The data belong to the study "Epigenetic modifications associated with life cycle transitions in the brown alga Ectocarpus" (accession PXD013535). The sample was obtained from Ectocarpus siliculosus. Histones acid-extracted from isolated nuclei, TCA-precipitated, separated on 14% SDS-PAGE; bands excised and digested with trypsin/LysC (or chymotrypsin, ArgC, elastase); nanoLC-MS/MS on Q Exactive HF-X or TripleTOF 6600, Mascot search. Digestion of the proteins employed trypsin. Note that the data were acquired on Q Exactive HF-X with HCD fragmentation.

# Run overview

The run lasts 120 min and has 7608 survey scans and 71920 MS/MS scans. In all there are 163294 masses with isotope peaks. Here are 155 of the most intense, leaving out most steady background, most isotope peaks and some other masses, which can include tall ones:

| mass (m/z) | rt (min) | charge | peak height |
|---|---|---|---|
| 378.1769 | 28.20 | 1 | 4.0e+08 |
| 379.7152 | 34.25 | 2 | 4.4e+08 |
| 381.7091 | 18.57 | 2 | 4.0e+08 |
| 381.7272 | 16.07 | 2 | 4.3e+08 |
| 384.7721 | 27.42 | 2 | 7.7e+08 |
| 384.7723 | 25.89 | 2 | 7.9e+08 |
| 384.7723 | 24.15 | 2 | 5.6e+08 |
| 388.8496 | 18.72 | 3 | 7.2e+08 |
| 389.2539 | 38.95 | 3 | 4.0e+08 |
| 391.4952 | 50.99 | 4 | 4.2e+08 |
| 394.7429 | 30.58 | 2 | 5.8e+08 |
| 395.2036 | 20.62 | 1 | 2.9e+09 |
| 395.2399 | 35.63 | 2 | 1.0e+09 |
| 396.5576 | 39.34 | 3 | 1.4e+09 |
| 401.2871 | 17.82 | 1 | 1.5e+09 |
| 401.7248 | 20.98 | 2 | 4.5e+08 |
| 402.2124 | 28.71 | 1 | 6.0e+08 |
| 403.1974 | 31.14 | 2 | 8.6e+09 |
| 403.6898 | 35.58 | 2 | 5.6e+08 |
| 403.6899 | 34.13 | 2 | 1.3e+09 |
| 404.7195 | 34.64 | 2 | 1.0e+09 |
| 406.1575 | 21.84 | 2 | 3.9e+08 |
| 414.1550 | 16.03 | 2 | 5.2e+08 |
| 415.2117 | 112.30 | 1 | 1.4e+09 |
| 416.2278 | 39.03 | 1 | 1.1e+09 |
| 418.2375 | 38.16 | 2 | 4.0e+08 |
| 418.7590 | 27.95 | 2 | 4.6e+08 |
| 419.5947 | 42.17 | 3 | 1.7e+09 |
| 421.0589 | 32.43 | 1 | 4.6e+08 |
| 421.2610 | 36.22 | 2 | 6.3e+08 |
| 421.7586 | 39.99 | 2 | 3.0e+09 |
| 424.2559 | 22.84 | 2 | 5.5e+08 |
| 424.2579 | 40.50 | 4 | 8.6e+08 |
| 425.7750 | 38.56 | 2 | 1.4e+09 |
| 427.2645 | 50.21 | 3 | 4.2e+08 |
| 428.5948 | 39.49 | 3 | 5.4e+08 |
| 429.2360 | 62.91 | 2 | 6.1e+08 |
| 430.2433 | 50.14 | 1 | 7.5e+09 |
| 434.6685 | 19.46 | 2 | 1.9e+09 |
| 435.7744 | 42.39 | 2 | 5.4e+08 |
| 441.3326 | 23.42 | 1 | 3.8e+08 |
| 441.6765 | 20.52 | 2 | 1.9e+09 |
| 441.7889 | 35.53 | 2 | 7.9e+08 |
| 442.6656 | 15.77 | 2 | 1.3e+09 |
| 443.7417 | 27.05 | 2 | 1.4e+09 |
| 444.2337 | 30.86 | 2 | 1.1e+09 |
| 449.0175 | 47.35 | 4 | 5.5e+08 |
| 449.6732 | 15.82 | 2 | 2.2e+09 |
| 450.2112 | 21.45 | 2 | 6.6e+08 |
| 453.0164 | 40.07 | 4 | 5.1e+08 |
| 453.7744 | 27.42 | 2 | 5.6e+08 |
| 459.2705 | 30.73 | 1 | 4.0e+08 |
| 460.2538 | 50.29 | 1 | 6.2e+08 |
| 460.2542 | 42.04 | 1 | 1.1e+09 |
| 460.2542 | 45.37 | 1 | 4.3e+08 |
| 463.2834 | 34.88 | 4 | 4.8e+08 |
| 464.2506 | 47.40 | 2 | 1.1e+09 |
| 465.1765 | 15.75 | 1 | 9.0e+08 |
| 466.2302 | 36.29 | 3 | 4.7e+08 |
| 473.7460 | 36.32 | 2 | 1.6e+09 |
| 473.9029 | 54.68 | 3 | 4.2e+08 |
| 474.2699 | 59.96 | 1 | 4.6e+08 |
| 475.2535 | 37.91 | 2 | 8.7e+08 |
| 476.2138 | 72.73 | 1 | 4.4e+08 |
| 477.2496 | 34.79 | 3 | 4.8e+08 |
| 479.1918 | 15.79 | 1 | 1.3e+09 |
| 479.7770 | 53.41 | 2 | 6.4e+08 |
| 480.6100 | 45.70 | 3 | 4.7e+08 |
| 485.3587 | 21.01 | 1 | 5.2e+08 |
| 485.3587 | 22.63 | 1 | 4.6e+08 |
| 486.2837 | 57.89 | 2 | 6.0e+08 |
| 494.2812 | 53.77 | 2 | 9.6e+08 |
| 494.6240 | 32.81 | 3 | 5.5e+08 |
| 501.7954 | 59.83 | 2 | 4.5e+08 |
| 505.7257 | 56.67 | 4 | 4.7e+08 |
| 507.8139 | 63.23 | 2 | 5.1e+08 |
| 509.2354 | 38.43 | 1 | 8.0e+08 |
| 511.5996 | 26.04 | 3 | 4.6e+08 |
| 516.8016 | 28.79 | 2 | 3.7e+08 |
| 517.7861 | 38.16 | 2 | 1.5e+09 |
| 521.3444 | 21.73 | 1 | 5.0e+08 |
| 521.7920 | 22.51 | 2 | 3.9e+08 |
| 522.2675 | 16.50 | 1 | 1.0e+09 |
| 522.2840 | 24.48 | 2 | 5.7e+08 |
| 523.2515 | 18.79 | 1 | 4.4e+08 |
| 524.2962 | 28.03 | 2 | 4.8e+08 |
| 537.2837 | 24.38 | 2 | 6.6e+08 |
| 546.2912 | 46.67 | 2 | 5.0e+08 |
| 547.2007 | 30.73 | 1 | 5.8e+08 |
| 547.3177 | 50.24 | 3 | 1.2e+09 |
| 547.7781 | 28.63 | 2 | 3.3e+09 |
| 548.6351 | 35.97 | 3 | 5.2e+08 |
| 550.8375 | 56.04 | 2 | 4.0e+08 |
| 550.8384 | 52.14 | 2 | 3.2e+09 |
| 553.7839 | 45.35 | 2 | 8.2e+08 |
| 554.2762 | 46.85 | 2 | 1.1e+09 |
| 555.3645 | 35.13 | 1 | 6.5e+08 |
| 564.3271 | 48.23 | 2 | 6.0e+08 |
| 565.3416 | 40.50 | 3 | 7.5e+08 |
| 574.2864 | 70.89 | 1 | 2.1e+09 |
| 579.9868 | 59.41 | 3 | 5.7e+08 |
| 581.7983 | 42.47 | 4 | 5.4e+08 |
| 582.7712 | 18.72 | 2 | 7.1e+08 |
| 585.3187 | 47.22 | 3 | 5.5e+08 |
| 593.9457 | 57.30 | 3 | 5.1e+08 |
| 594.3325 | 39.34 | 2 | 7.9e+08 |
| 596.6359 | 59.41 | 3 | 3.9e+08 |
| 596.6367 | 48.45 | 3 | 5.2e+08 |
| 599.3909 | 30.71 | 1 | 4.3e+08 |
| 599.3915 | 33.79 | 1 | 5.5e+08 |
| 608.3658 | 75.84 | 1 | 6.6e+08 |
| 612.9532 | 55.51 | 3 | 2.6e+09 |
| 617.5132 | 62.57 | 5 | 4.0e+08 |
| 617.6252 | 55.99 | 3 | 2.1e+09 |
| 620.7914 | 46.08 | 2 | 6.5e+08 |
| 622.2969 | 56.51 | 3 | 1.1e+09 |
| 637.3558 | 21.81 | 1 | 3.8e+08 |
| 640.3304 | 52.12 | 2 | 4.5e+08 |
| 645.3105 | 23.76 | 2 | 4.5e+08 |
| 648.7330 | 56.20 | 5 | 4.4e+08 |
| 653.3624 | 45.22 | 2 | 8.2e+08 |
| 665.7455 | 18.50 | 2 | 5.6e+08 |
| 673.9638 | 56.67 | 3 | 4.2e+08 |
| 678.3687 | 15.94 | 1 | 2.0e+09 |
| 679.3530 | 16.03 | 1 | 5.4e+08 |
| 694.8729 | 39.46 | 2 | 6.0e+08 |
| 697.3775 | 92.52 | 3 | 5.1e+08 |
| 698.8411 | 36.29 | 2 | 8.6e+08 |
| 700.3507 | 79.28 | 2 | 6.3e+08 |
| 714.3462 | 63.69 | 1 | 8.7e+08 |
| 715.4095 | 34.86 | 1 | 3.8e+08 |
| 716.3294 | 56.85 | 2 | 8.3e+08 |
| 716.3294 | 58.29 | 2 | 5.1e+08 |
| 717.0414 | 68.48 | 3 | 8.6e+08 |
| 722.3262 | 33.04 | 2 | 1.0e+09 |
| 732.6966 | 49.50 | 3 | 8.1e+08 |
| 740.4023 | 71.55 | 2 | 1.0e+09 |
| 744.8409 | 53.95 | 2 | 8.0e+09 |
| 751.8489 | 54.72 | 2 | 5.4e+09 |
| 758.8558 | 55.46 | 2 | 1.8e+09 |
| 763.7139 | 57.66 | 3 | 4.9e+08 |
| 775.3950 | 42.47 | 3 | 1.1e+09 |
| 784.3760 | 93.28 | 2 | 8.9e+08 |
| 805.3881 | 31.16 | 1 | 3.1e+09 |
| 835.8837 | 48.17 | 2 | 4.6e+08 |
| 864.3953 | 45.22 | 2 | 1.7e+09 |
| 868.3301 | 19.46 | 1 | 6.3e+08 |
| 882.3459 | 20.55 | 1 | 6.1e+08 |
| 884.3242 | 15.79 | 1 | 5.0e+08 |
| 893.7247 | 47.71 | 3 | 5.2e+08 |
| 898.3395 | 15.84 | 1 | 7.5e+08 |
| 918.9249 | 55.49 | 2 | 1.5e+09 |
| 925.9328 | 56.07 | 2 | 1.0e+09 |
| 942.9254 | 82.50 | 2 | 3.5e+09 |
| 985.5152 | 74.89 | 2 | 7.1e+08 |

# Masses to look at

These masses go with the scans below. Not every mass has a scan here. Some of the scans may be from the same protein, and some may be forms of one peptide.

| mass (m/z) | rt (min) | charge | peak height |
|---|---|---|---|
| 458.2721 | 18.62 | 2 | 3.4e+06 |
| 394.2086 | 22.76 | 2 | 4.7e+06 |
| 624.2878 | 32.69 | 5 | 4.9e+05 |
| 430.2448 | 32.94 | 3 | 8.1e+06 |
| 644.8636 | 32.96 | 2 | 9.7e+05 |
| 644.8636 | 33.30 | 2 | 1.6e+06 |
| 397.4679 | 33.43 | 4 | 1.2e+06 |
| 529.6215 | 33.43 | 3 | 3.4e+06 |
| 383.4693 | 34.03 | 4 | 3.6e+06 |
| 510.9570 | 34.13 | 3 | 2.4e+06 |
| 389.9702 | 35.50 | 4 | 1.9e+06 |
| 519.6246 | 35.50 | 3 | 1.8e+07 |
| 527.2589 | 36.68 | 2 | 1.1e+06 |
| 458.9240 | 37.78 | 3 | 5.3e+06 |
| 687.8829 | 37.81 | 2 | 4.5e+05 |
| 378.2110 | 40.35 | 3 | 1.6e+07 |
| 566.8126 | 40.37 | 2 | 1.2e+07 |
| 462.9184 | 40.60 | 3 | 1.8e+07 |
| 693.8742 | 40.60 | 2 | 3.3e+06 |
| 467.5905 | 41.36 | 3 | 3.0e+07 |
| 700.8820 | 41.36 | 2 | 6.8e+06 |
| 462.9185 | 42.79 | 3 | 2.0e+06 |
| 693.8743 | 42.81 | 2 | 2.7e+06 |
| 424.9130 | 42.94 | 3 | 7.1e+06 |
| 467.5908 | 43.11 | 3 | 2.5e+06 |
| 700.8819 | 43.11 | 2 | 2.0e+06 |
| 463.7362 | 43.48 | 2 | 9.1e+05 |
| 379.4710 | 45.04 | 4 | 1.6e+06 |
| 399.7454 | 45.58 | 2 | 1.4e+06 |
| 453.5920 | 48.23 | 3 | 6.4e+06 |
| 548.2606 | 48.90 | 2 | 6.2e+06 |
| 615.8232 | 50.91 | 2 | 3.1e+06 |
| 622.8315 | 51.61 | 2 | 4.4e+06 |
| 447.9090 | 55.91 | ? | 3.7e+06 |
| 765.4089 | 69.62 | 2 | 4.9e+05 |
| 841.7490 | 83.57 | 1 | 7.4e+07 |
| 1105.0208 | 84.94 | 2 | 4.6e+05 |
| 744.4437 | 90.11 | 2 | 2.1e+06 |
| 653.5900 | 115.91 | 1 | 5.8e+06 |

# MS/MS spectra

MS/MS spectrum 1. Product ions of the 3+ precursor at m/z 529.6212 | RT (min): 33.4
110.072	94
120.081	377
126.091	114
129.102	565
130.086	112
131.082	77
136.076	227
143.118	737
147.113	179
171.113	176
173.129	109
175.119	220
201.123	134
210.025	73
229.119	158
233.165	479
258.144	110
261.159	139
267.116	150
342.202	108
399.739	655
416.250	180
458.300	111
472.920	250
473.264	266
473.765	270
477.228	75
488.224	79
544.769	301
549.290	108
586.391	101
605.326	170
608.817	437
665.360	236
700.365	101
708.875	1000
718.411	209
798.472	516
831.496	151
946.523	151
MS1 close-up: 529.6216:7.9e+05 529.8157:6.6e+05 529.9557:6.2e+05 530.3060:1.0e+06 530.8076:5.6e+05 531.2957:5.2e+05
Leading candidate: GISLKLQEEERER 0.99
From: 40S ribosomal protein S17 (Esi_0035_0049, D7FYT5)
Annotated peaks:
- a2, 143.12
- b2, 171.11
- y1, 175.12
- b3, 258.14
- y11 3+, 472.92
- y7 2+, 488.22
- y8 2+, 544.77
- y9 2+, 608.82
- y10 2+, 665.36
- y11-NH3 2+, 700.37
- y11 2+, 708.88
Probably co-isolated: IDILKDSQK, 2+, precursor 530.31. Ions: y1 147.11, b2 229.12, b3 342.20, y4 477.23, y5 605.33, y6 718.41, y7 831.50, y8 946.52

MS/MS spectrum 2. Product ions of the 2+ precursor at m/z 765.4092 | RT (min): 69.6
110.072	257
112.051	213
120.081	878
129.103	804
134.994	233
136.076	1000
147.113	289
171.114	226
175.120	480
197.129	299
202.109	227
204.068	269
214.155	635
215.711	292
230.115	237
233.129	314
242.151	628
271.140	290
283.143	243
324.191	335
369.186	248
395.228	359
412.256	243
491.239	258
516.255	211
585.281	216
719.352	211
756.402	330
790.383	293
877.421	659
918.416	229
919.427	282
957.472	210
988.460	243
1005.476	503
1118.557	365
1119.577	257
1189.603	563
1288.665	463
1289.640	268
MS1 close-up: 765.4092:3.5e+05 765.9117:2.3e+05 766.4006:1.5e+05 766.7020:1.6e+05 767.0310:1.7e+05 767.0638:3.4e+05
Leading candidate: QIVALQSAIDNMAR 0.99
From: 4-hydroxy-tetrahydrodipicolinate reductase (DHDPR, D8LDG1)
Annotated peaks:
- int(VA), 171.11
- y1, 175.12
- a2, 214.16
- b2, 242.15
- b3-NH3, 324.19
- b4-NH3, 395.23
- b4, 412.26
- y4, 491.24
- y6, 719.35
- precursor-H2O 2+, 756.40
- y7, 790.38
- y8, 877.42
- y9-NH3, 988.46
- y9, 1005.48
- y10, 1118.56
- y11, 1189.60
- y12, 1288.67

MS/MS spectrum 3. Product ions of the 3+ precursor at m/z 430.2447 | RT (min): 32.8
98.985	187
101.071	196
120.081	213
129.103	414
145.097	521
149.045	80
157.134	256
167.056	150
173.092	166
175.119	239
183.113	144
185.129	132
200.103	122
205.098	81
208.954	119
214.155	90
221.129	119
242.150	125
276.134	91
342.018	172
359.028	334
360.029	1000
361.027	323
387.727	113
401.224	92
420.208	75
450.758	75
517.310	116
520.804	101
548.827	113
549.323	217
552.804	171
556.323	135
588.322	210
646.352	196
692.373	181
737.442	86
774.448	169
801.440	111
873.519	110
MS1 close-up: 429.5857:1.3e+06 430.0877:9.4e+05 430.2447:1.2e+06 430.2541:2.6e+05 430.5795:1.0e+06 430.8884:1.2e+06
Leading candidate: IAGFVTHLM(ox)KR 0.99
From: 40S ribosomal protein S17 (Esi_0035_0049, D7FYT5)
Annotated peaks:
- immonium F, 120.08
- a2, 157.13
- y1, 175.12
- b2, 185.13
- a3, 214.16
- b3, 242.15
- int(AGF), 276.13
- y6 2+, 401.22
- y7 2+, 450.76
- y9-CH4SO 2+, 520.80
- y9 2+, 552.80
- y10-CH4SO 2+, 556.32
- y10 2+, 588.32
- y6-CH4SO, 737.44
- y6, 801.44
Probably co-isolated: TAQLVKETLQR, 3+, precursor 429.59. Ions: b2 173.09, y4 517.31, y5 646.35, y6 774.45, y7 873.52

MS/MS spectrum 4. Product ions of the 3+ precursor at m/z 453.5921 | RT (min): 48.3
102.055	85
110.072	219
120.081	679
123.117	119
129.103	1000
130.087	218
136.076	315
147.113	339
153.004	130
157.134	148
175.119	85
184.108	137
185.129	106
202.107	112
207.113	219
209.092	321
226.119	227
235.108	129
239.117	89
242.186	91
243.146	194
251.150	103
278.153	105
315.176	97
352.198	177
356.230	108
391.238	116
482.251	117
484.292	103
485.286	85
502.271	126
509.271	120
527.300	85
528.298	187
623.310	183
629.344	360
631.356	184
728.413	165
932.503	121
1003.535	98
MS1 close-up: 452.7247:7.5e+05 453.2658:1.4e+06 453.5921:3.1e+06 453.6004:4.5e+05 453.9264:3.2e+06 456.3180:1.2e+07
Leading candidate: NKIAGFVTHLMK 0.99
From: 40S ribosomal protein S17 (Esi_0035_0049, D7FYT5)
Annotated peaks:
- immonium H, 110.07
- immonium F, 120.08
- y1-H2O, 129.10
- y1-NH3, 130.09
- y1, 147.11
- int(IA-CO), 157.13
- int(IA), 185.13
- b2-NH3, 226.12
- int(KI), 242.19
- b2, 243.15
- int(HL), 251.15
- y2, 278.15
- y5 2+, 315.18
- int(THL), 352.20
- b3, 356.23
- y3, 391.24
- b5, 484.29
- y9 2+, 502.27
- y4, 528.30
- y5, 629.34
- b6, 631.36
- y6, 728.41
- y8, 932.50
- y9, 1003.54

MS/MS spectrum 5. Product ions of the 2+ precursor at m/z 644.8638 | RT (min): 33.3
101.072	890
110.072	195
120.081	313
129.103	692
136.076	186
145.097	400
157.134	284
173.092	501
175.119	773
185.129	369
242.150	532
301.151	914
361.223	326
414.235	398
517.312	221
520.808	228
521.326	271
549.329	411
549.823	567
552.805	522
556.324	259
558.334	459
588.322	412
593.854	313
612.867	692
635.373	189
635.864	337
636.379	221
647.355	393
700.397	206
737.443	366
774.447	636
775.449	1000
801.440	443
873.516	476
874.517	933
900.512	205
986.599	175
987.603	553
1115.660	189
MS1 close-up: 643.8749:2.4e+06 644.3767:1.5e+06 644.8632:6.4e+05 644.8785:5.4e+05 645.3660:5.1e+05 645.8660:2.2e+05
Same neutral mass as scan 3, in a different charge state and at about the same time. Recurring here: scan 3's b2, b3, y1, y6, y9 2+ and y10 2+.
Leading candidate: IAGFVTHLM(ox)KR 0.99
From: 40S ribosomal protein S17 (Esi_0035_0049, D7FYT5)
Annotated peaks:
- immonium H, 110.07
- immonium F, 120.08
- a2, 157.13
- y1, 175.12
- b2, 185.13
- b3, 242.15
- y9-CH4SO 2+, 520.81
- y9 2+, 552.81
- y10-CH4SO 2+, 556.32
- y10 2+, 588.32
- precursor-CH4SO 2+, 612.87
- precursor-H2O 2+, 635.86
- y5, 700.40
- y6-CH4SO, 737.44
- y6, 801.44
- y7, 900.51
Probably co-isolated: TAQLVKETLQR, 2+, precursor 643.88. Ions: b2 173.09, b3 301.15, b4 414.24, y4 517.31, y6 774.45, y7 873.52, y8 986.60

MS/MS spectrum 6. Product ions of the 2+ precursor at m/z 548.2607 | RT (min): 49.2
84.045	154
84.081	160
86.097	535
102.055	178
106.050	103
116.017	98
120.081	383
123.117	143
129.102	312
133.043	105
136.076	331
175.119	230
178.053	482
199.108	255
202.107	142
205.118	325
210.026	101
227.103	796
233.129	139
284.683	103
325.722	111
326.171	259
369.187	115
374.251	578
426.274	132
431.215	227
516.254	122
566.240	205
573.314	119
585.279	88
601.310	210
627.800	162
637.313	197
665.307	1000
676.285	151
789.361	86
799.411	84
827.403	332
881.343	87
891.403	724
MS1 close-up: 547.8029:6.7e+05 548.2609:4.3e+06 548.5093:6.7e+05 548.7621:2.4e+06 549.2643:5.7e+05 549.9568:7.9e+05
Leading candidate: RM(ox)DFVPEVS 0.98
From: 40S ribosomal protein S17 (Esi_0035_0049, D7FYT5)
Annotated peaks:
- immonium E-H2O, 84.05
- immonium E, 102.06
- y1, 106.05
- immonium F, 120.08
- y2, 205.12
- int(VPE), 326.17
- y4, 431.22
- b4, 566.24
- b5-CH4SO, 601.31
- a5, 637.31
- b5, 665.31
- b7-CH4SO, 827.40
- b7, 891.40

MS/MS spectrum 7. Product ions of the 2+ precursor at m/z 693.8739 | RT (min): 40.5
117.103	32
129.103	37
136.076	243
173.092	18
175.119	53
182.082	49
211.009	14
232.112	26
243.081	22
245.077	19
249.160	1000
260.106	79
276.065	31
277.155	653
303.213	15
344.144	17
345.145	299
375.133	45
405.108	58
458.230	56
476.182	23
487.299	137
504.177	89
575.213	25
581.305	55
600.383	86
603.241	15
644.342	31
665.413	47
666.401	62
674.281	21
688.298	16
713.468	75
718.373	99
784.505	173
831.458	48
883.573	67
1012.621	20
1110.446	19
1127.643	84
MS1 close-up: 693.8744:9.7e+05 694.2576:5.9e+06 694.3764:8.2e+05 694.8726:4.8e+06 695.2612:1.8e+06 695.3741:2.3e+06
Leading candidate: VC(cam)DEVAIIPSKR 0.99
From: 40S ribosomal protein S17 (Esi_0035_0049, D7FYT5)
Annotated peaks:
- y1, 175.12
- a2, 232.11
- b2, 260.11
- y2, 303.21
- int(DEV), 344.14
- b3, 375.13
- int(C(cam)DE), 405.11
- a4, 476.18
- y4, 487.30
- b4, 504.18
- y5, 600.38
- b5, 603.24
- y11 2+, 644.34
- b6, 674.28
- y6, 713.47
- y7, 784.51
- y8, 883.57
- y9, 1012.62
- y10, 1127.64

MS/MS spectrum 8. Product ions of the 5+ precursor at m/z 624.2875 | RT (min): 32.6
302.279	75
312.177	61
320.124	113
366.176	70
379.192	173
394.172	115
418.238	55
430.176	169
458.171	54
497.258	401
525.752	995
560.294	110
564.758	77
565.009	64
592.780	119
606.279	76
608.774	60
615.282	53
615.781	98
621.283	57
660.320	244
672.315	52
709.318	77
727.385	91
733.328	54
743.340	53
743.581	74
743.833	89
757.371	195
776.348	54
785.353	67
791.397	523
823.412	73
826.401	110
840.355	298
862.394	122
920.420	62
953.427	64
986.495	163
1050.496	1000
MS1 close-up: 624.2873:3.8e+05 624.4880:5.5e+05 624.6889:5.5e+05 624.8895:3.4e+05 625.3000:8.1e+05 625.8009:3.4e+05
Leading candidate: FGDLKGEDSHGNKYYENKDYPYGQHR 0.90
From: NADH dehydrogenase [ubiquinone] 1 alpha subcomplex subunit 12 (NDA, D7FKD0)
Annotated peaks:
- y2, 312.18
- b3, 320.12
- y6 2+, 379.19
- y4, 497.26
- y5, 660.32
- b19 3+, 733.33
- y6, 757.37
- y12-H2O 2+, 776.35
- y12 2+, 785.35
- b8, 862.39

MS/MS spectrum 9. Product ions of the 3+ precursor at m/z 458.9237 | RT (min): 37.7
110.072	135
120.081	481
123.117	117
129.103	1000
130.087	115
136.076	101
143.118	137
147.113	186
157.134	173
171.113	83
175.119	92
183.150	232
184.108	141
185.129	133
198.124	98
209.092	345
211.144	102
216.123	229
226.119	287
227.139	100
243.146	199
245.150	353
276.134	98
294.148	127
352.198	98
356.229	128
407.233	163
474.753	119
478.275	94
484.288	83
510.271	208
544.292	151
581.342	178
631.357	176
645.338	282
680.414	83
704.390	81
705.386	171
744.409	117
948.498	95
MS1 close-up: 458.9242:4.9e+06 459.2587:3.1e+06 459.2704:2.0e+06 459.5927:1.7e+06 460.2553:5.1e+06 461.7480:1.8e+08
Against scan 4, the neutral mass is about 15.99 Da heavier. The peaks in common include scan 4's b2, b3, b5, b6 and y1. Shifted by that mass: scan 4's y2 to 294.15, y3 to 407.23, y4 to 544.29, y5 to 645.34, y6 to 744.41.
Leading candidate: NKIAGFVTHLM(ox)K 0.99
From: 40S ribosomal protein S17 (Esi_0035_0049, D7FYT5)
Annotated peaks:
- immonium H, 110.07
- immonium F, 120.08
- y1-H2O, 129.10
- y1-NH3, 130.09
- y1, 147.11
- int(IA-CO), 157.13
- int(IA), 185.13
- b2-NH3, 226.12
- b2, 243.15
- int(AGF), 276.13
- y2, 294.15
- int(THL), 352.20
- b3, 356.23
- y3, 407.23
- y8 2+, 474.75
- y9-CH4SO 2+, 478.28
- b5, 484.29
- y9 2+, 510.27
- y4, 544.29
- y5-CH4SO, 581.34
- b6, 631.36
- y5, 645.34
- y6-CH4SO, 680.41
- y6, 744.41
- y8, 948.50

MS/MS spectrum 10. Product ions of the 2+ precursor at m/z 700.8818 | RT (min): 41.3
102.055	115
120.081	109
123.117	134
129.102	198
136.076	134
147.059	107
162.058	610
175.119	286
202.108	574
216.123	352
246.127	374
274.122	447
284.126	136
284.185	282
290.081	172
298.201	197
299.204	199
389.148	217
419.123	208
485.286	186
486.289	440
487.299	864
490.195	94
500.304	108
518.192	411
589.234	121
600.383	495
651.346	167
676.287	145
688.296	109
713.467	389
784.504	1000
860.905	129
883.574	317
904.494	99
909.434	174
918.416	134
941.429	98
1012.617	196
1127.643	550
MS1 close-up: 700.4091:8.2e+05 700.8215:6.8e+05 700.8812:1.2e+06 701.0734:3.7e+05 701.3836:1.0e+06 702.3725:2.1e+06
Against scan 7, this peptide measures about 14.02 Da heavier. The peaks in common include that scan's y1, y4, y5, y6, y7, y8, y9 and y10. Shifted by that mass, divided by the ion's charge: scan 7's b2 to 274.12, b3 to 389.15, b4 to 518.19, b6 to 688.30, y11 2+ to 651.35.
Leading candidate: VC(pam)DEVAIIPSKR 0.90
From: 40S ribosomal protein S17 (Esi_0035_0049, D7FYT5)
Annotated peaks:
- immonium E, 102.06
- y1, 175.12
- a2, 246.13
- b2, 274.12
- int(C(pam)D), 290.08
- b3, 389.15
- int(C(pam)DE), 419.12
- y4, 487.30
- a4, 490.20
- b4, 518.19
- y5, 600.38
- y11 2+, 651.35
- b6, 688.30
- y6, 713.47
- y7, 784.50
- y8, 883.57
- y9, 1012.62
- y10, 1127.64

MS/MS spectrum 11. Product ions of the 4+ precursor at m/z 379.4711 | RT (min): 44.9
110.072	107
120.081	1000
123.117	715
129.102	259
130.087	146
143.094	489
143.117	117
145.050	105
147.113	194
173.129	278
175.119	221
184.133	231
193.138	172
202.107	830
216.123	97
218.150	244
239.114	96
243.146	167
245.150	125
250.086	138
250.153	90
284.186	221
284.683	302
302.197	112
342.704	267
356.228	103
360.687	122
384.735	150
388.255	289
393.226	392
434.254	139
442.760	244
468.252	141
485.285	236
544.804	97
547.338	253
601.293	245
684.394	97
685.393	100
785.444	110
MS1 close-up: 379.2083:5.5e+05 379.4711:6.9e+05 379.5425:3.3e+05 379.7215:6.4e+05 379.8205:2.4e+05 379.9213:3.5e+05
Against scan 4, this peptide measures about 156.10 Da heavier. Recurring here: that scan's b2 and b3. Shifted by that mass, divided by the ion's charge: that scan's y2 to 434.25 (y3 here), y3 to 547.34 (y4 here), y4 to 684.39 (y5 here), y5 to 785.44 (y6 here), y5 2+ to 393.23 (y6 2+ here).
Leading candidate: NKIAGFVTHLMKR 0.99
From: 40S ribosomal protein S17 (Esi_0035_0049, D7FYT5)
Annotated peaks:
- immonium H, 110.07
- immonium F, 120.08
- y1, 175.12
- b2, 243.15
- y5 2+, 342.70
- b3, 356.23
- y6 2+, 393.23
- y3, 434.25
- y7 2+, 442.76
- y9 2+, 544.80
- y4, 547.34
- y5, 684.39
- y6, 785.44

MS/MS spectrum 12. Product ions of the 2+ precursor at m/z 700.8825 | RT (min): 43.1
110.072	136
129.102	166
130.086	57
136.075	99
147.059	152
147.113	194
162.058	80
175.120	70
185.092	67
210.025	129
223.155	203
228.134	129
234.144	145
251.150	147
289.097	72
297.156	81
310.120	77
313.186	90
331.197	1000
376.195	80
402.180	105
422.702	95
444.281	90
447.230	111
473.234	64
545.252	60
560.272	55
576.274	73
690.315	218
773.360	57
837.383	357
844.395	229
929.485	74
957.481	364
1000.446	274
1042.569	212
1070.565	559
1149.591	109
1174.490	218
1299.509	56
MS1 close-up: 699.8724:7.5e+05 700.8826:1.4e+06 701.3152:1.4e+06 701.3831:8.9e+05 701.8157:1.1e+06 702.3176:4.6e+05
Leading candidate: R(me)VC(cam)DEVAIIPSK 0.99
From: 40S ribosomal protein S17 (Esi_0035_0049, D7FYT5)
Annotated peaks:
- y1-H2O, 129.10
- y1-NH3, 130.09
- y1, 147.11
- int(PS), 185.09
- y2, 234.14
- y3-H2O, 313.19
- y3, 331.20
- b7 2+, 422.70
- y4, 444.28
- b4, 545.25
- b6, 773.36
- b7, 844.40
- a8, 929.49
- b8, 957.48
- a9, 1042.57
- b9, 1070.57

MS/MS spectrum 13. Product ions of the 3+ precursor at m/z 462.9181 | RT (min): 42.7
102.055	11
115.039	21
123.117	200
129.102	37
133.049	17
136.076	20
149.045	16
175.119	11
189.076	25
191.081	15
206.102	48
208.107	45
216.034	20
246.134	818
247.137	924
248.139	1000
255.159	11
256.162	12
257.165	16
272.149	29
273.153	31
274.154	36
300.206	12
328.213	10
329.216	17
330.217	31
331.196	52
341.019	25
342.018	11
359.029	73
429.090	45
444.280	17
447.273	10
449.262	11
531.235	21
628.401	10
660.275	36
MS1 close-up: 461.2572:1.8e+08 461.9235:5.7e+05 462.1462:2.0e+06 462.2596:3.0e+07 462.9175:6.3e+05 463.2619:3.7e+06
Relative to scan 12, the neutral mass is about 14.02 Da lighter. Recurring here: scan 12's y3 and y4. Moved by the same mass: scan 12's b4 to 531.24.
Leading candidate: RVC(cam)DEVAIIPSK 0.90
From: 40S ribosomal protein S17 (Esi_0035_0049, D7FYT5)
Annotated peaks:
- immonium E, 102.06
- y1-H2O, 129.10
- y3, 331.20
- y4, 444.28
- b4, 531.24
- y6, 628.40
- b5, 660.28

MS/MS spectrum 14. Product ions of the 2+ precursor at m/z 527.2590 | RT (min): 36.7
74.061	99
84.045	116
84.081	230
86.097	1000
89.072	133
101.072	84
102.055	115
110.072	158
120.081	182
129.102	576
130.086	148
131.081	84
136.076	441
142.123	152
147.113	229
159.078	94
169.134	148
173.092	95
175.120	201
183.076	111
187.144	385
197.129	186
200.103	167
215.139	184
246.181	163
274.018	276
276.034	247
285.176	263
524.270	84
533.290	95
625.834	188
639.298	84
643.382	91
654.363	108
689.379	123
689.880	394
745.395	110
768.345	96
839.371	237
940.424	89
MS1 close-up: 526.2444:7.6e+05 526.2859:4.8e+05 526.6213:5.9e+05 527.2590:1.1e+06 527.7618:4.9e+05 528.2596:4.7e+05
Leading candidate: LTAEDYDVK 0.99
From: 4-hydroxy-tetrahydrodipicolinate reductase (DHDPR, D8LDG1)
Annotated peaks:
- immonium T, 74.06
- immonium E-H2O, 84.05
- immonium K-NH3, 84.08
- immonium L/I, 86.10
- immonium E, 102.06
- y1-H2O, 129.10
- y1-NH3, 130.09
- immonium Y, 136.08
- y1, 147.11
- int(TA), 173.09
- a2, 187.14
- b2-H2O, 197.13
- b2, 215.14
- y2, 246.18
- y4, 524.27
- y5, 639.30
- y6, 768.35
- y7, 839.37
- y8, 940.42

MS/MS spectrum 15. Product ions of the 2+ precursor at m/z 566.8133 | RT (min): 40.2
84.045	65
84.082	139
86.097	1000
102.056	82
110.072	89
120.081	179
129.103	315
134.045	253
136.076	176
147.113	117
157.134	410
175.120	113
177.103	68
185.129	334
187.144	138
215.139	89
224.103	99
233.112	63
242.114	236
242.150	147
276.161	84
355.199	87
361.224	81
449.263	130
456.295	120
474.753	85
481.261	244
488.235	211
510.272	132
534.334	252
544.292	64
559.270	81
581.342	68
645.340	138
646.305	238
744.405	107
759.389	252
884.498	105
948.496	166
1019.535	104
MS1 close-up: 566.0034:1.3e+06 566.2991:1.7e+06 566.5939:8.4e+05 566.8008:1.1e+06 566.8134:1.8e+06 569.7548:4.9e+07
Compared with scan 3, this peptide measures about 156.10 Da lighter. The peaks in common include that scan's b2 and b3. Moved by the same mass, divided by the ion's charge: scan 3's y6 to 645.34 (y5 here), y9 2+ to 474.75 (y8 2+ here), y10 2+ to 510.27 (y9 2+ here).
Leading candidate: IAGFVTHLM(ox)K 0.99
From: 40S ribosomal protein S17 (Esi_0035_0049, D7FYT5)
Annotated peaks:
- immonium K-NH3, 84.08
- immonium L/I, 86.10
- immonium H, 110.07
- immonium F, 120.08
- y1-H2O, 129.10
- y1, 147.11
- a2, 157.13
- b2, 185.13
- b3, 242.15
- y8 2+, 474.75
- y9 2+, 510.27
- y4, 544.29
- y5-CH4SO, 581.34
- y5, 645.34
- y6, 744.41
- y8-CH4SO, 884.50
- y8, 948.50
- y9, 1019.54

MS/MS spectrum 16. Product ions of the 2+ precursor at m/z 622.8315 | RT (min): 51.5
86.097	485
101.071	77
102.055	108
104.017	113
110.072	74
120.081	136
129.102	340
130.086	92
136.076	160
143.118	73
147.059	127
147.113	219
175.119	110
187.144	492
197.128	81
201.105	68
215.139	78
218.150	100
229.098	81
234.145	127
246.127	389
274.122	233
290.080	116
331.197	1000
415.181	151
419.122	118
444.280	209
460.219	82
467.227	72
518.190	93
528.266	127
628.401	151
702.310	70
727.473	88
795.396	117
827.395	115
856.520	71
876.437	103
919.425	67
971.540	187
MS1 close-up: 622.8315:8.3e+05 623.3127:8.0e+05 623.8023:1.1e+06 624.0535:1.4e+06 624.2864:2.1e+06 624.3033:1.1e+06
Compared with scan 10, the neutral mass is about 156.10 Da lighter. Shared peaks include that scan's b2 and b4. Moved by the same mass: scan 10's y4 to 331.20 (y3 here), y5 to 444.28 (y4 here), y7 to 628.40 (y6 here), y8 to 727.47 (y7 here), y9 to 856.52 (y8 here).
Leading candidate: VC(pam)DEVAIIPSK 0.75
From: 40S ribosomal protein S17 (Esi_0035_0049, D7FYT5), if the peptide is right
Annotated peaks:
- immonium L/I, 86.10
- immonium E, 102.06
- y1-H2O, 129.10
- y1-NH3, 130.09
- y1, 147.11
- y2, 234.15
- a2, 246.13
- b2, 274.12
- int(C(pam)D), 290.08
- y3, 331.20
- int(DEVA), 415.18
- int(C(pam)DE), 419.12
- y4, 444.28
- b4, 518.19
- y6, 628.40
- y7, 727.47
- y8, 856.52
- y9, 971.54

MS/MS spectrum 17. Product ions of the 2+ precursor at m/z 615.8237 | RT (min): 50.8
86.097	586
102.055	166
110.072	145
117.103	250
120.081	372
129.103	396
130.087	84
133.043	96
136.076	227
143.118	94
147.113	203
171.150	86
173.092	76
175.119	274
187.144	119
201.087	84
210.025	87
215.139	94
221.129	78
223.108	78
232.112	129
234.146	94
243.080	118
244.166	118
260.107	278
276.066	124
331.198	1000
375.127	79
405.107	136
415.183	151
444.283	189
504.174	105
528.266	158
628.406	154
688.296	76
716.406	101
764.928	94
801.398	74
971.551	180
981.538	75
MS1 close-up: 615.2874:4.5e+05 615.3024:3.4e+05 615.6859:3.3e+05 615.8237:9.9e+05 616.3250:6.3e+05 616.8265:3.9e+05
Compared with scan 13, this peptide measures about 156.10 Da lighter. Recurring here: scan 13's y3, y4 and y6. Moved by the same mass: scan 13's b5 to 504.17 (b4 here).
Leading candidate: VC(cam)DEVAIIPSK 0.99
From: 40S ribosomal protein S17 (Esi_0035_0049, D7FYT5)
Annotated peaks:
- immonium L/I, 86.10
- immonium E, 102.06
- y1-H2O, 129.10
- y1-NH3, 130.09
- immonium C(cam), 133.04
- y1, 147.11
- a2, 232.11
- y2, 234.15
- b2, 260.11
- int(C(cam)D), 276.07
- y3, 331.20
- int(C(cam)DE), 405.11
- int(DEVA), 415.18
- y4, 444.28
- b4, 504.17
- y6, 628.41
- y9, 971.55

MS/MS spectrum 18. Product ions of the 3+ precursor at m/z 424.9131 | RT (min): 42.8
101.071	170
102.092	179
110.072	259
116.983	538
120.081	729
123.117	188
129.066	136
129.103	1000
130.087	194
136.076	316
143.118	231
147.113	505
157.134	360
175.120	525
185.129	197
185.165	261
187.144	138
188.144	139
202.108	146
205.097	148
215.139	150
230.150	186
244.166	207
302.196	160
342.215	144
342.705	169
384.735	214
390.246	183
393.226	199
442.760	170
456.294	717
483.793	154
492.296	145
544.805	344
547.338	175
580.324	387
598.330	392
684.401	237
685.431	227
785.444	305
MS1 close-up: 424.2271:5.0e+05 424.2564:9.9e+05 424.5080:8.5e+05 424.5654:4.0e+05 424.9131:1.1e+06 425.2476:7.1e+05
Relative to scan 3, this peptide measures about 15.99 Da lighter. Recurring here: that scan's b2 and y1. Moved by the same mass, divided by the ion's charge: scan 3's y6 to 785.44, y6 2+ to 393.23, y7 2+ to 442.76, y9 2+ to 544.81, y10 2+ to 580.32.
Leading candidate: IAGFVTHLMKR 0.99
From: 40S ribosomal protein S17 (Esi_0035_0049, D7FYT5)
Annotated peaks:
- immonium H, 110.07
- immonium F, 120.08
- a2, 157.13
- y1, 175.12
- b2, 185.13
- y5 2+, 342.71
- y6 2+, 393.23
- y7 2+, 442.76
- y9 2+, 544.81
- y4, 547.34
- y10 2+, 580.32
- y5, 684.40
- y6, 785.44

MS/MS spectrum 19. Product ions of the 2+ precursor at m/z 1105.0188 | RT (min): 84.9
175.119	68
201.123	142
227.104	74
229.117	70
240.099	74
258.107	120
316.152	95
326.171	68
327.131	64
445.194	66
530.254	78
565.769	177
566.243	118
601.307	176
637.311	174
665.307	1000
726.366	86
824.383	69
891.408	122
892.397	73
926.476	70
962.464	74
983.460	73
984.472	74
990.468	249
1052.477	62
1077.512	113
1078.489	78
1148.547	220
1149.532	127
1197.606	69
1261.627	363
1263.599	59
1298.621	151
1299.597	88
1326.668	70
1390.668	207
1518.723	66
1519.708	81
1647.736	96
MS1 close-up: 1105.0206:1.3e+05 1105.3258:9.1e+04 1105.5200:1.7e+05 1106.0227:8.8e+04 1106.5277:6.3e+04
Relative to scan 6, the neutral mass is about 1113.52 Da heavier. Shared peaks include scan 6's b4, b5 and b7.
Leading candidate: RM(ox)DFVPEVSAIEQESIDID 0.99
From: 40S ribosomal protein S17 (Esi_0035_0049, D7FYT5)
Annotated peaks:
- int(SI), 201.12
- int(PE), 227.10
- y2-H2O, 229.12
- int(EQ-H2O), 240.10
- int(EQ), 258.11
- int(EVS), 316.15
- int(VPE), 326.17
- int(ESID), 445.19
- b9-H2O 2+, 530.25
- b10-H2O 2+, 565.77
- b4, 566.24
- b5-CH4SO, 601.31
- a5, 637.31
- b5, 665.31
- b14 2+, 824.38
- b7, 891.41
- b8-CH4SO, 926.48
- b8, 990.47
- b9, 1077.51
- b10, 1148.55
- b11, 1261.63
- b12-CH4SO, 1326.67
- b12, 1390.67
- b13, 1518.72
- b14, 1647.74

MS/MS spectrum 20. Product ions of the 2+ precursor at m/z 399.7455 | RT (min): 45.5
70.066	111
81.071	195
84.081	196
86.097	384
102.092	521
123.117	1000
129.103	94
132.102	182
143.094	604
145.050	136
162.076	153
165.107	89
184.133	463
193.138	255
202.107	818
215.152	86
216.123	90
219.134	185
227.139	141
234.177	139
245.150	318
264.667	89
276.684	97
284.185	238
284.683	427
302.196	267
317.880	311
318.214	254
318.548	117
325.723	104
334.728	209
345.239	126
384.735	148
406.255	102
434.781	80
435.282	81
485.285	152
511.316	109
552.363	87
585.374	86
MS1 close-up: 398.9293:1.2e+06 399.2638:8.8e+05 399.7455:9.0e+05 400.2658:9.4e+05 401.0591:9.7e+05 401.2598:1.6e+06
Leading candidate: GPVRGISL 0.25
From: 40S ribosomal protein S17 (Esi_0035_0049, D7FYT5), if the peptide is right
Annotated peaks:
- immonium P, 70.07
- immonium L/I, 86.10
- y1, 132.10
- y2, 219.13

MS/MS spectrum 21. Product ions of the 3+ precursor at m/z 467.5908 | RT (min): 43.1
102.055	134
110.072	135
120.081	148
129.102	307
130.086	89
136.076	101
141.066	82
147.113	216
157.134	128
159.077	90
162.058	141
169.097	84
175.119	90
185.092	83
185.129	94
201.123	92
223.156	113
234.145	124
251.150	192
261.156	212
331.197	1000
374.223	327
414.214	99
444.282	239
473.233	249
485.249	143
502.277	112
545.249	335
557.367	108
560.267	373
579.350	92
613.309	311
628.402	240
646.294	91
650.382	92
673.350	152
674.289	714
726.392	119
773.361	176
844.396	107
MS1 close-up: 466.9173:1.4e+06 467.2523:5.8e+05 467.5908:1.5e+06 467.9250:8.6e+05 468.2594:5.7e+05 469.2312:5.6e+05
Same neutral mass as scan 12, at another charge and at about the same time. The peaks in common include that scan's b4, b6, b7, y1, y2, y3 and y4.
Leading candidate: R(me)VC(cam)DEVAIIPSK 0.99
From: 40S ribosomal protein S17 (Esi_0035_0049, D7FYT5)
Annotated peaks:
- immonium E, 102.06
- y1-H2O, 129.10
- y1-NH3, 130.09
- y1, 147.11
- int(AI-CO), 157.13
- int(PS), 185.09
- int(AI), 185.13
- y2, 234.15
- y3, 331.20
- y4, 444.28
- b4, 545.25
- y5, 557.37
- y6, 628.40
- a5, 646.29
- b5, 674.29
- b6, 773.36
- b7, 844.40
Probably co-isolated: HIYAQIISPDGGK, 3+, precursor 466.92. Ions: b2 251.15, y3 261.16, b3 414.21, y5 473.23, b4 485.25, y6 560.27, b5 613.31, y7 673.35, b6 726.39

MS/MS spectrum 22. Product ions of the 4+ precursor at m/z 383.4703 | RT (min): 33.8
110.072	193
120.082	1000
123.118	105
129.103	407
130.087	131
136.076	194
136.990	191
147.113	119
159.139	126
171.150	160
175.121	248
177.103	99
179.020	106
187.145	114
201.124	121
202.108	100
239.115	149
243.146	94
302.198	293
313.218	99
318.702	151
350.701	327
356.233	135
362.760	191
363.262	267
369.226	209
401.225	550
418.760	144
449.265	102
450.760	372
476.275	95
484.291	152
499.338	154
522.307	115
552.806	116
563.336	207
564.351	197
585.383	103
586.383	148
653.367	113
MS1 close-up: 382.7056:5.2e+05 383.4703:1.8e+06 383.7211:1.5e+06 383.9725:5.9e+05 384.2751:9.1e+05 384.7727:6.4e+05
Against scan 11, this peptide measures about 16.00 Da heavier. Shared peaks include scan 11's b2, b3 and y1. Moved by the same mass, divided by the ion's charge: scan 11's y4 to 563.34, y5 2+ to 350.70, y6 2+ to 401.23, y7 2+ to 450.76, y9 2+ to 552.81.
Leading candidate: NKIAGFVTHLM(ox)KR 0.99
From: 40S ribosomal protein S17 (Esi_0035_0049, D7FYT5)
Annotated peaks:
- immonium H, 110.07
- immonium F, 120.08
- y1, 175.12
- int(VT), 201.12
- int(TH), 239.12
- b2, 243.15
- y5-CH4SO 2+, 318.70
- y5 2+, 350.70
- b3, 356.23
- y6-CH4SO 2+, 369.23
- y6 2+, 401.23
- y7-CH4SO 2+, 418.76
- y7 2+, 450.76
- b5, 484.29
- y4-CH4SO, 499.34
- y9 2+, 552.81
- y4, 563.34

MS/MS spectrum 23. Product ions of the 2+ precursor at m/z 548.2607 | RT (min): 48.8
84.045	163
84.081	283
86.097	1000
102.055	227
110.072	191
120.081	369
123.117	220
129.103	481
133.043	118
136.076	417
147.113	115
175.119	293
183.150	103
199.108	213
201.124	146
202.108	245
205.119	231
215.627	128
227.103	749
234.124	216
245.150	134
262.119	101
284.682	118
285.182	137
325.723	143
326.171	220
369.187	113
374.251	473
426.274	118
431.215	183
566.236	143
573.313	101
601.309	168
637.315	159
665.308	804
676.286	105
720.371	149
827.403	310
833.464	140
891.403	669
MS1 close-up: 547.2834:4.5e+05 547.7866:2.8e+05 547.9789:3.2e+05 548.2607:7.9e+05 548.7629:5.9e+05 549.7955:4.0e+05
Leading candidate: RM(ox)DFVPEVS 0.40
From: 40S ribosomal protein S17 (Esi_0035_0049, D7FYT5), if the peptide is right
Annotated peaks:
- immonium E-H2O, 84.05
- immonium E, 102.06
- immonium F, 120.08
- y2, 205.12
- int(VPE), 326.17
- y4, 431.22
- b4, 566.24
- b5-CH4SO, 601.31
- a5, 637.32
- b5, 665.31
- b7-CH4SO, 827.40
- b7, 891.40

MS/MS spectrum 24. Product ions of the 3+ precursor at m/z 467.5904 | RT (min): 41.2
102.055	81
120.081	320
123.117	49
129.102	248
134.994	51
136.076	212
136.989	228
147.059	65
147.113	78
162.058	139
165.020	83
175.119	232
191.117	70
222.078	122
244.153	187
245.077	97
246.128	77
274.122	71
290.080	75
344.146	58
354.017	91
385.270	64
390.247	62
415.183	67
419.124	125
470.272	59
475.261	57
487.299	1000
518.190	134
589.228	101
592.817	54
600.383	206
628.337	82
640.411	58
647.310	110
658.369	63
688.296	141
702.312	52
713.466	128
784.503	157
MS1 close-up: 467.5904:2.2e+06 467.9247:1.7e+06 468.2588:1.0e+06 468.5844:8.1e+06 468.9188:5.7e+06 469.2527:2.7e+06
Same neutral mass as scan 10, at another charge and at about the same time. The peaks in common include scan 10's b2, b4, b6, y1, y4, y5, y6 and y7.
Leading candidate: VC(pam)DEVAIIPSKR 0.75
From: 40S ribosomal protein S17 (Esi_0035_0049, D7FYT5), if the peptide is right
Annotated peaks:
- immonium E, 102.06
- y1, 175.12
- y4 2+, 244.15
- int(DE), 245.08
- a2, 246.13
- b2, 274.12
- int(C(pam)D), 290.08
- int(DEV), 344.15
- y3, 390.25
- int(DEVA), 415.18
- int(C(pam)DE), 419.12
- y4-NH3, 470.27
- y4, 487.30
- b4, 518.19
- y5, 600.38
- b6, 688.30
- y6, 713.47
- y7, 784.50

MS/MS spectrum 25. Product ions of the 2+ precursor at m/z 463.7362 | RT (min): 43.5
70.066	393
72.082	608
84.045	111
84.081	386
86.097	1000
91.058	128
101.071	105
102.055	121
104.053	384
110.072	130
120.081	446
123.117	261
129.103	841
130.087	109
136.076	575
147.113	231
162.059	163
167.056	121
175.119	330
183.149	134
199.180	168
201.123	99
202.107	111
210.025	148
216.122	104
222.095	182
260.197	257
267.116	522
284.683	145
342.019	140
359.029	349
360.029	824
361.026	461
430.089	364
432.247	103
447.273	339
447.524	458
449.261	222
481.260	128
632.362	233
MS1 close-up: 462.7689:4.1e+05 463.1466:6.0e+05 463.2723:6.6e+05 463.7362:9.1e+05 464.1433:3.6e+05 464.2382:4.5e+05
Leading candidate: MYTVGDIK 0.99
From: NADH dehydrogenase [ubiquinone] 1 alpha subcomplex subunit 12 (NDA, D7FKD0)
Annotated peaks:
- immonium V, 72.08
- immonium K-NH3, 84.08
- immonium L/I, 86.10
- immonium M, 104.05
- y1-H2O, 129.10
- y1-NH3, 130.09
- immonium Y, 136.08
- y1, 147.11
- y2, 260.20
- a2, 267.12
- y4, 432.25
- y6, 632.36

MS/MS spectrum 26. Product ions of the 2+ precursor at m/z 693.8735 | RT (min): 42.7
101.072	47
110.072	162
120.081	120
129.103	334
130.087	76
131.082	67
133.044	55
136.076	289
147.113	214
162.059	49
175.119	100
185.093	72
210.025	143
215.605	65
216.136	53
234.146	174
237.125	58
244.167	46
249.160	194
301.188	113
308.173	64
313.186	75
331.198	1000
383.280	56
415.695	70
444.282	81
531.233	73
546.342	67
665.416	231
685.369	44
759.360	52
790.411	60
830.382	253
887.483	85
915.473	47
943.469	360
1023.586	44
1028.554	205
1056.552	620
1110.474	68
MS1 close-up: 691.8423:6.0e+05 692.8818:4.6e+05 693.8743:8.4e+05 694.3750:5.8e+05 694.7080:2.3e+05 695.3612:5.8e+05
The same neutral mass as scan 13, in a different charge state and at about the same time. The peaks in common include scan 13's b4, y3 and y4.
Leading candidate: RVC(cam)DEVAIIPSK 0.99
From: 40S ribosomal protein S17 (Esi_0035_0049, D7FYT5)
Annotated peaks:
- y1-H2O, 129.10
- y1-NH3, 130.09
- immonium C(cam), 133.04
- y1, 147.11
- int(PS), 185.09
- y2-H2O, 216.14
- y2, 234.15
- y3-H2O, 313.19
- y3, 331.20
- b7 2+, 415.70
- y4, 444.28
- b4, 531.23
- b7, 830.38
- a8, 915.47
- b8, 943.47
- a9, 1028.55
- b9, 1056.55

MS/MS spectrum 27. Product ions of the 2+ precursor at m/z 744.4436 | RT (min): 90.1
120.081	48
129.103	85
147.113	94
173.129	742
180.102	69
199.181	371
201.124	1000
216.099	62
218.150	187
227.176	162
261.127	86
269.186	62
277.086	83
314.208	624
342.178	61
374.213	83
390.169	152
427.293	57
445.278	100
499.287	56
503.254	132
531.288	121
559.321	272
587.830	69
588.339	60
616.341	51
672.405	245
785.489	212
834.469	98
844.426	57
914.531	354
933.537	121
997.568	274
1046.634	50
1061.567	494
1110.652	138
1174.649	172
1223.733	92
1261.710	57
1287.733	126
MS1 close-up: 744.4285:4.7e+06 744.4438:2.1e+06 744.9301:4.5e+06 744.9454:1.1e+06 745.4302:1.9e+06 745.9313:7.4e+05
Leading candidate: not identified
A peptide near this m/z would explain some peaks: TVLIM(ox)ELINNIAK, 2+, precursor 744.43. Ions: y1 147.11, b2 201.12, y2 218.15, b3 314.21, b4 427.29, y4 445.28, y5 559.32, y6 672.41, y7 785.49, y8 914.53, y9 1061.57, y10 1174.65, y11 1287.73

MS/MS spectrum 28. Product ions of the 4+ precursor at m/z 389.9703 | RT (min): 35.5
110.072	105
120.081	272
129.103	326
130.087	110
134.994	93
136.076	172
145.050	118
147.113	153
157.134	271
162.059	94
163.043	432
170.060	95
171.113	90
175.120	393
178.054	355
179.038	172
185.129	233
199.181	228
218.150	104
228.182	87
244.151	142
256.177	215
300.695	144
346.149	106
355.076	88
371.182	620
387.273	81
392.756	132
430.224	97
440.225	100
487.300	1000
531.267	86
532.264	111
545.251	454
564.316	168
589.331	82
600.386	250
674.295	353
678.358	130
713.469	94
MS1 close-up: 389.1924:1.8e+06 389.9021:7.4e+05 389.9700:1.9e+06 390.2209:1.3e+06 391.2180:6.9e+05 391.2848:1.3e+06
Relative to scan 21, the neutral mass is about 156.10 Da heavier. Recurring here: scan 21's b4 and b5. Moved by the same mass: that scan's y3 to 487.30 (y4 here), y4 to 600.39 (y5 here), y5 to 713.47 (y6 here).
Leading candidate: R(me)VC(cam)DEVAIIPSKR 0.99
From: 40S ribosomal protein S17 (Esi_0035_0049, D7FYT5)
Annotated peaks:
- y1, 175.12
- y4 2+, 244.15
- y5 2+, 300.70
- y7 2+, 392.76
- b3, 430.22
- y4, 487.30
- b4, 545.25
- y5, 600.39
- b5, 674.30
- y6, 713.47

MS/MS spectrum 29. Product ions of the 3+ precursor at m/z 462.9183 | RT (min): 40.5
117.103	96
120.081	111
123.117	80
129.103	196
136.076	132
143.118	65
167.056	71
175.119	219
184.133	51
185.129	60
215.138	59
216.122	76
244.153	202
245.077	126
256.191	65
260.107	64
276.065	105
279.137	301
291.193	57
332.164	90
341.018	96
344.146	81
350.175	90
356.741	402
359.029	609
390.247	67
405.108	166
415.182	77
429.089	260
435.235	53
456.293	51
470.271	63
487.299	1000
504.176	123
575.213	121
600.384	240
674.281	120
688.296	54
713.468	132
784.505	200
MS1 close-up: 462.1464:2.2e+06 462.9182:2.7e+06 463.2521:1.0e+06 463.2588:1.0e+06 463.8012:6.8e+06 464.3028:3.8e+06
Same neutral mass as scan 7, in a different charge state and at about the same time. Recurring here: scan 7's b2, b4, b6, y1, y4, y5, y6 and y7.
Leading candidate: VC(cam)DEVAIIPSKR 0.99
From: 40S ribosomal protein S17 (Esi_0035_0049, D7FYT5)
Annotated peaks:
- y1, 175.12
- y4 2+, 244.15
- b2, 260.11
- int(DEV), 344.15
- y3, 390.25
- int(C(cam)DE), 405.11
- int(DEVA), 415.18
- y4-NH3, 470.27
- y4, 487.30
- b4, 504.18
- y5, 600.38
- b6, 674.28
- y6, 713.47
- y7, 784.51

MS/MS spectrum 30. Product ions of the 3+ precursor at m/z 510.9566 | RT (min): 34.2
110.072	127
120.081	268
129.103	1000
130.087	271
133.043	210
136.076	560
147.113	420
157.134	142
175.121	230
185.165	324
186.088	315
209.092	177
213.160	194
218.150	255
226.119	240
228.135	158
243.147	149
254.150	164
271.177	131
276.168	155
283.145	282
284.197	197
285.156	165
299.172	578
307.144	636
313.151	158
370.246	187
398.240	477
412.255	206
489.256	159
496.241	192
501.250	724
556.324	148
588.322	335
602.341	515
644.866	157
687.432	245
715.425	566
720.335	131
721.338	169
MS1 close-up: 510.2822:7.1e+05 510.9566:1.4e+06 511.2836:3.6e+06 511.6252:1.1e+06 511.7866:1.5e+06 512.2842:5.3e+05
Leading candidate: NKIAGFVTHLM(ox)KR 0.90
From: 40S ribosomal protein S17 (Esi_0035_0049, D7FYT5)
Annotated peaks:
- immonium H, 110.07
- immonium F, 120.08
- y1, 175.12
- b2-NH3, 226.12
- b2, 243.15
- y10-CH4SO 2+, 556.32
- y10 2+, 588.32
- y11 2+, 644.87

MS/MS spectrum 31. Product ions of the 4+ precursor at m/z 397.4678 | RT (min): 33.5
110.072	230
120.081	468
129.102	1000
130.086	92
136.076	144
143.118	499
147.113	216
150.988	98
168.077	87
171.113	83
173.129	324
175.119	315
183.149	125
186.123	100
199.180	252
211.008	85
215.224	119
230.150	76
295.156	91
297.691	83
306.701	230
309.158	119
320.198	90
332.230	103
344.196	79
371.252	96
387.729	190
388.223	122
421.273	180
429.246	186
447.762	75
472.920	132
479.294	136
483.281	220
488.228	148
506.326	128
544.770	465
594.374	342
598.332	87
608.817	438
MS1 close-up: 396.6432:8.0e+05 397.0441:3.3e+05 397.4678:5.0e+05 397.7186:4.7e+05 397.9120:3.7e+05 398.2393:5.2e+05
Same neutral mass as scan 1, in a different charge state and at about the same time. Shared peaks include that scan's b2, y1, y7 2+, y8 2+, y9 2+ and y11 3+.
Leading candidate: GISLKLQEEERER 0.99
From: 40S ribosomal protein S17 (Esi_0035_0049, D7FYT5)
Annotated peaks:
- a2, 143.12
- b2, 171.11
- y1, 175.12
- a3, 230.15
- y4 2+, 295.16
- y11 3+, 472.92
- y7 2+, 488.23
- y8 2+, 544.77
- y9 2+, 608.82

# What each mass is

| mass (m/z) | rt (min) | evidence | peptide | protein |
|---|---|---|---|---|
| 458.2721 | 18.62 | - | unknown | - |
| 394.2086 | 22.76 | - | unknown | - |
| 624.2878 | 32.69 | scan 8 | FGDLKGEDSHGNKYYENKDYPYGQHR | NDA |
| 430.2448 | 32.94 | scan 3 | IAGFVTHLM(ox)KR | 40S ribosomal protein S17 (D7FYT5) |
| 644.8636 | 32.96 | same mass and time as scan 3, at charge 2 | IAGFVTHLM(ox)KR | 40S ribosomal protein S17 (D7FYT5) |
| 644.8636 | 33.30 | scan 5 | IAGFVTHLM(ox)KR | 40S ribosomal protein S17 (D7FYT5) |
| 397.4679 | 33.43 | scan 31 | GISLKLQEEERER | 40S ribosomal protein S17 (D7FYT5) |
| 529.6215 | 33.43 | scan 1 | GISLKLQEEERER | 40S ribosomal protein S17 (D7FYT5) |
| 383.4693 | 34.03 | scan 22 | NKIAGFVTHLM(ox)KR | 40S ribosomal protein S17 (D7FYT5) |
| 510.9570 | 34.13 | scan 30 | NKIAGFVTHLM(ox)KR | 40S ribosomal protein S17 (D7FYT5) |
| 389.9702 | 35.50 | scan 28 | R(me)VC(cam)DEVAIIPSKR | 40S ribosomal protein S17 (D7FYT5) |
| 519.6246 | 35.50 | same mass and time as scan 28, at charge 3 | R(me)VC(cam)DEVAIIPSKR | 40S ribosomal protein S17 (D7FYT5) |
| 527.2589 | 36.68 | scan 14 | LTAEDYDVK | DHDPR |
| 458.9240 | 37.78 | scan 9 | NKIAGFVTHLM(ox)K | 40S ribosomal protein S17 (D7FYT5) |
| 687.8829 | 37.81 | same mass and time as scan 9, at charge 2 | NKIAGFVTHLM(ox)K | 40S ribosomal protein S17 (D7FYT5) |
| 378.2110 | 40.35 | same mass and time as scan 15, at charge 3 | IAGFVTHLM(ox)K | 40S ribosomal protein S17 (D7FYT5) |
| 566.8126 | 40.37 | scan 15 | IAGFVTHLM(ox)K | 40S ribosomal protein S17 (D7FYT5) |
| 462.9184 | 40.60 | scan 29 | VC(cam)DEVAIIPSKR | 40S ribosomal protein S17 (D7FYT5) |
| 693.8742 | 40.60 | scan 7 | VC(cam)DEVAIIPSKR | 40S ribosomal protein S17 (D7FYT5) |
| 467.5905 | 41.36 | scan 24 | VC(pam)DEVAIIPSKR (uncertain) | 40S ribosomal protein S17 (D7FYT5), if the peptide is right |
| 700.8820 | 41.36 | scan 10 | VC(pam)DEVAIIPSKR | 40S ribosomal protein S17 (D7FYT5) |
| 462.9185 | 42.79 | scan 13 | RVC(cam)DEVAIIPSK | 40S ribosomal protein S17 (D7FYT5) |
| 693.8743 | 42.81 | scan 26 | RVC(cam)DEVAIIPSK | 40S ribosomal protein S17 (D7FYT5) |
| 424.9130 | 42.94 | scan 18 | IAGFVTHLMKR | 40S ribosomal protein S17 (D7FYT5) |
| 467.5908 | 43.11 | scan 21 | R(me)VC(cam)DEVAIIPSK | 40S ribosomal protein S17 (D7FYT5) |
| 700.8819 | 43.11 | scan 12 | R(me)VC(cam)DEVAIIPSK | 40S ribosomal protein S17 (D7FYT5) |
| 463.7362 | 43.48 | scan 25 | MYTVGDIK | NDA |
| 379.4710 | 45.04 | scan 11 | NKIAGFVTHLMKR | 40S ribosomal protein S17 (D7FYT5) |
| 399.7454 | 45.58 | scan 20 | GPVRGISL (only a guess) | 40S ribosomal protein S17 (D7FYT5), if the peptide is right |
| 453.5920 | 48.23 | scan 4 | NKIAGFVTHLMK | 40S ribosomal protein S17 (D7FYT5) |
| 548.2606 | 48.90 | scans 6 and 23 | RM(ox)DFVPEVS | 40S ribosomal protein S17 (D7FYT5) |
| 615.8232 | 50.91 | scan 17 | VC(cam)DEVAIIPSK | 40S ribosomal protein S17 (D7FYT5) |
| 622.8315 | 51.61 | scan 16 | VC(pam)DEVAIIPSK (uncertain) | 40S ribosomal protein S17 (D7FYT5), if the peptide is right |
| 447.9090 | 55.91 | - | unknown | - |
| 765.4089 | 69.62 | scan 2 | QIVALQSAIDNMAR | DHDPR |
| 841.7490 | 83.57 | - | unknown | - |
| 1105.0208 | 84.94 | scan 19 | RM(ox)DFVPEVSAIEQESIDID | 40S ribosomal protein S17 (D7FYT5) |
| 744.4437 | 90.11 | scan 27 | unknown | - |
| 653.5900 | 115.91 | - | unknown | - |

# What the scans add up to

- Scans 1, 3, 4, 5, 6, 7, 9, 10, 11, 12, 13, 15, 17, 18, 19, 21, 22, 26, 28, 29, 30 and 31: 11 peptides of 40S ribosomal protein S17 (Esi_0035_0049, D7FYT5). These scans cover residues 32-44, 47-59 and 67-98 of its 125 residues. Scans 16, 20, 23 and 24 may belong here too.
- Scans 2 and 14: 2 peptides of 4-hydroxy-tetrahydrodipicolinate reductase (DHDPR, D8LDG1). These scans cover residues 187-200 and 238-246 of its 333 residues.
- Scans 8 and 25: 2 peptides of NADH dehydrogenase [ubiquinone] 1 alpha subcomplex subunit 12 (NDA, D7FKD0). These scans cover residues 25-58 of its 195 residues.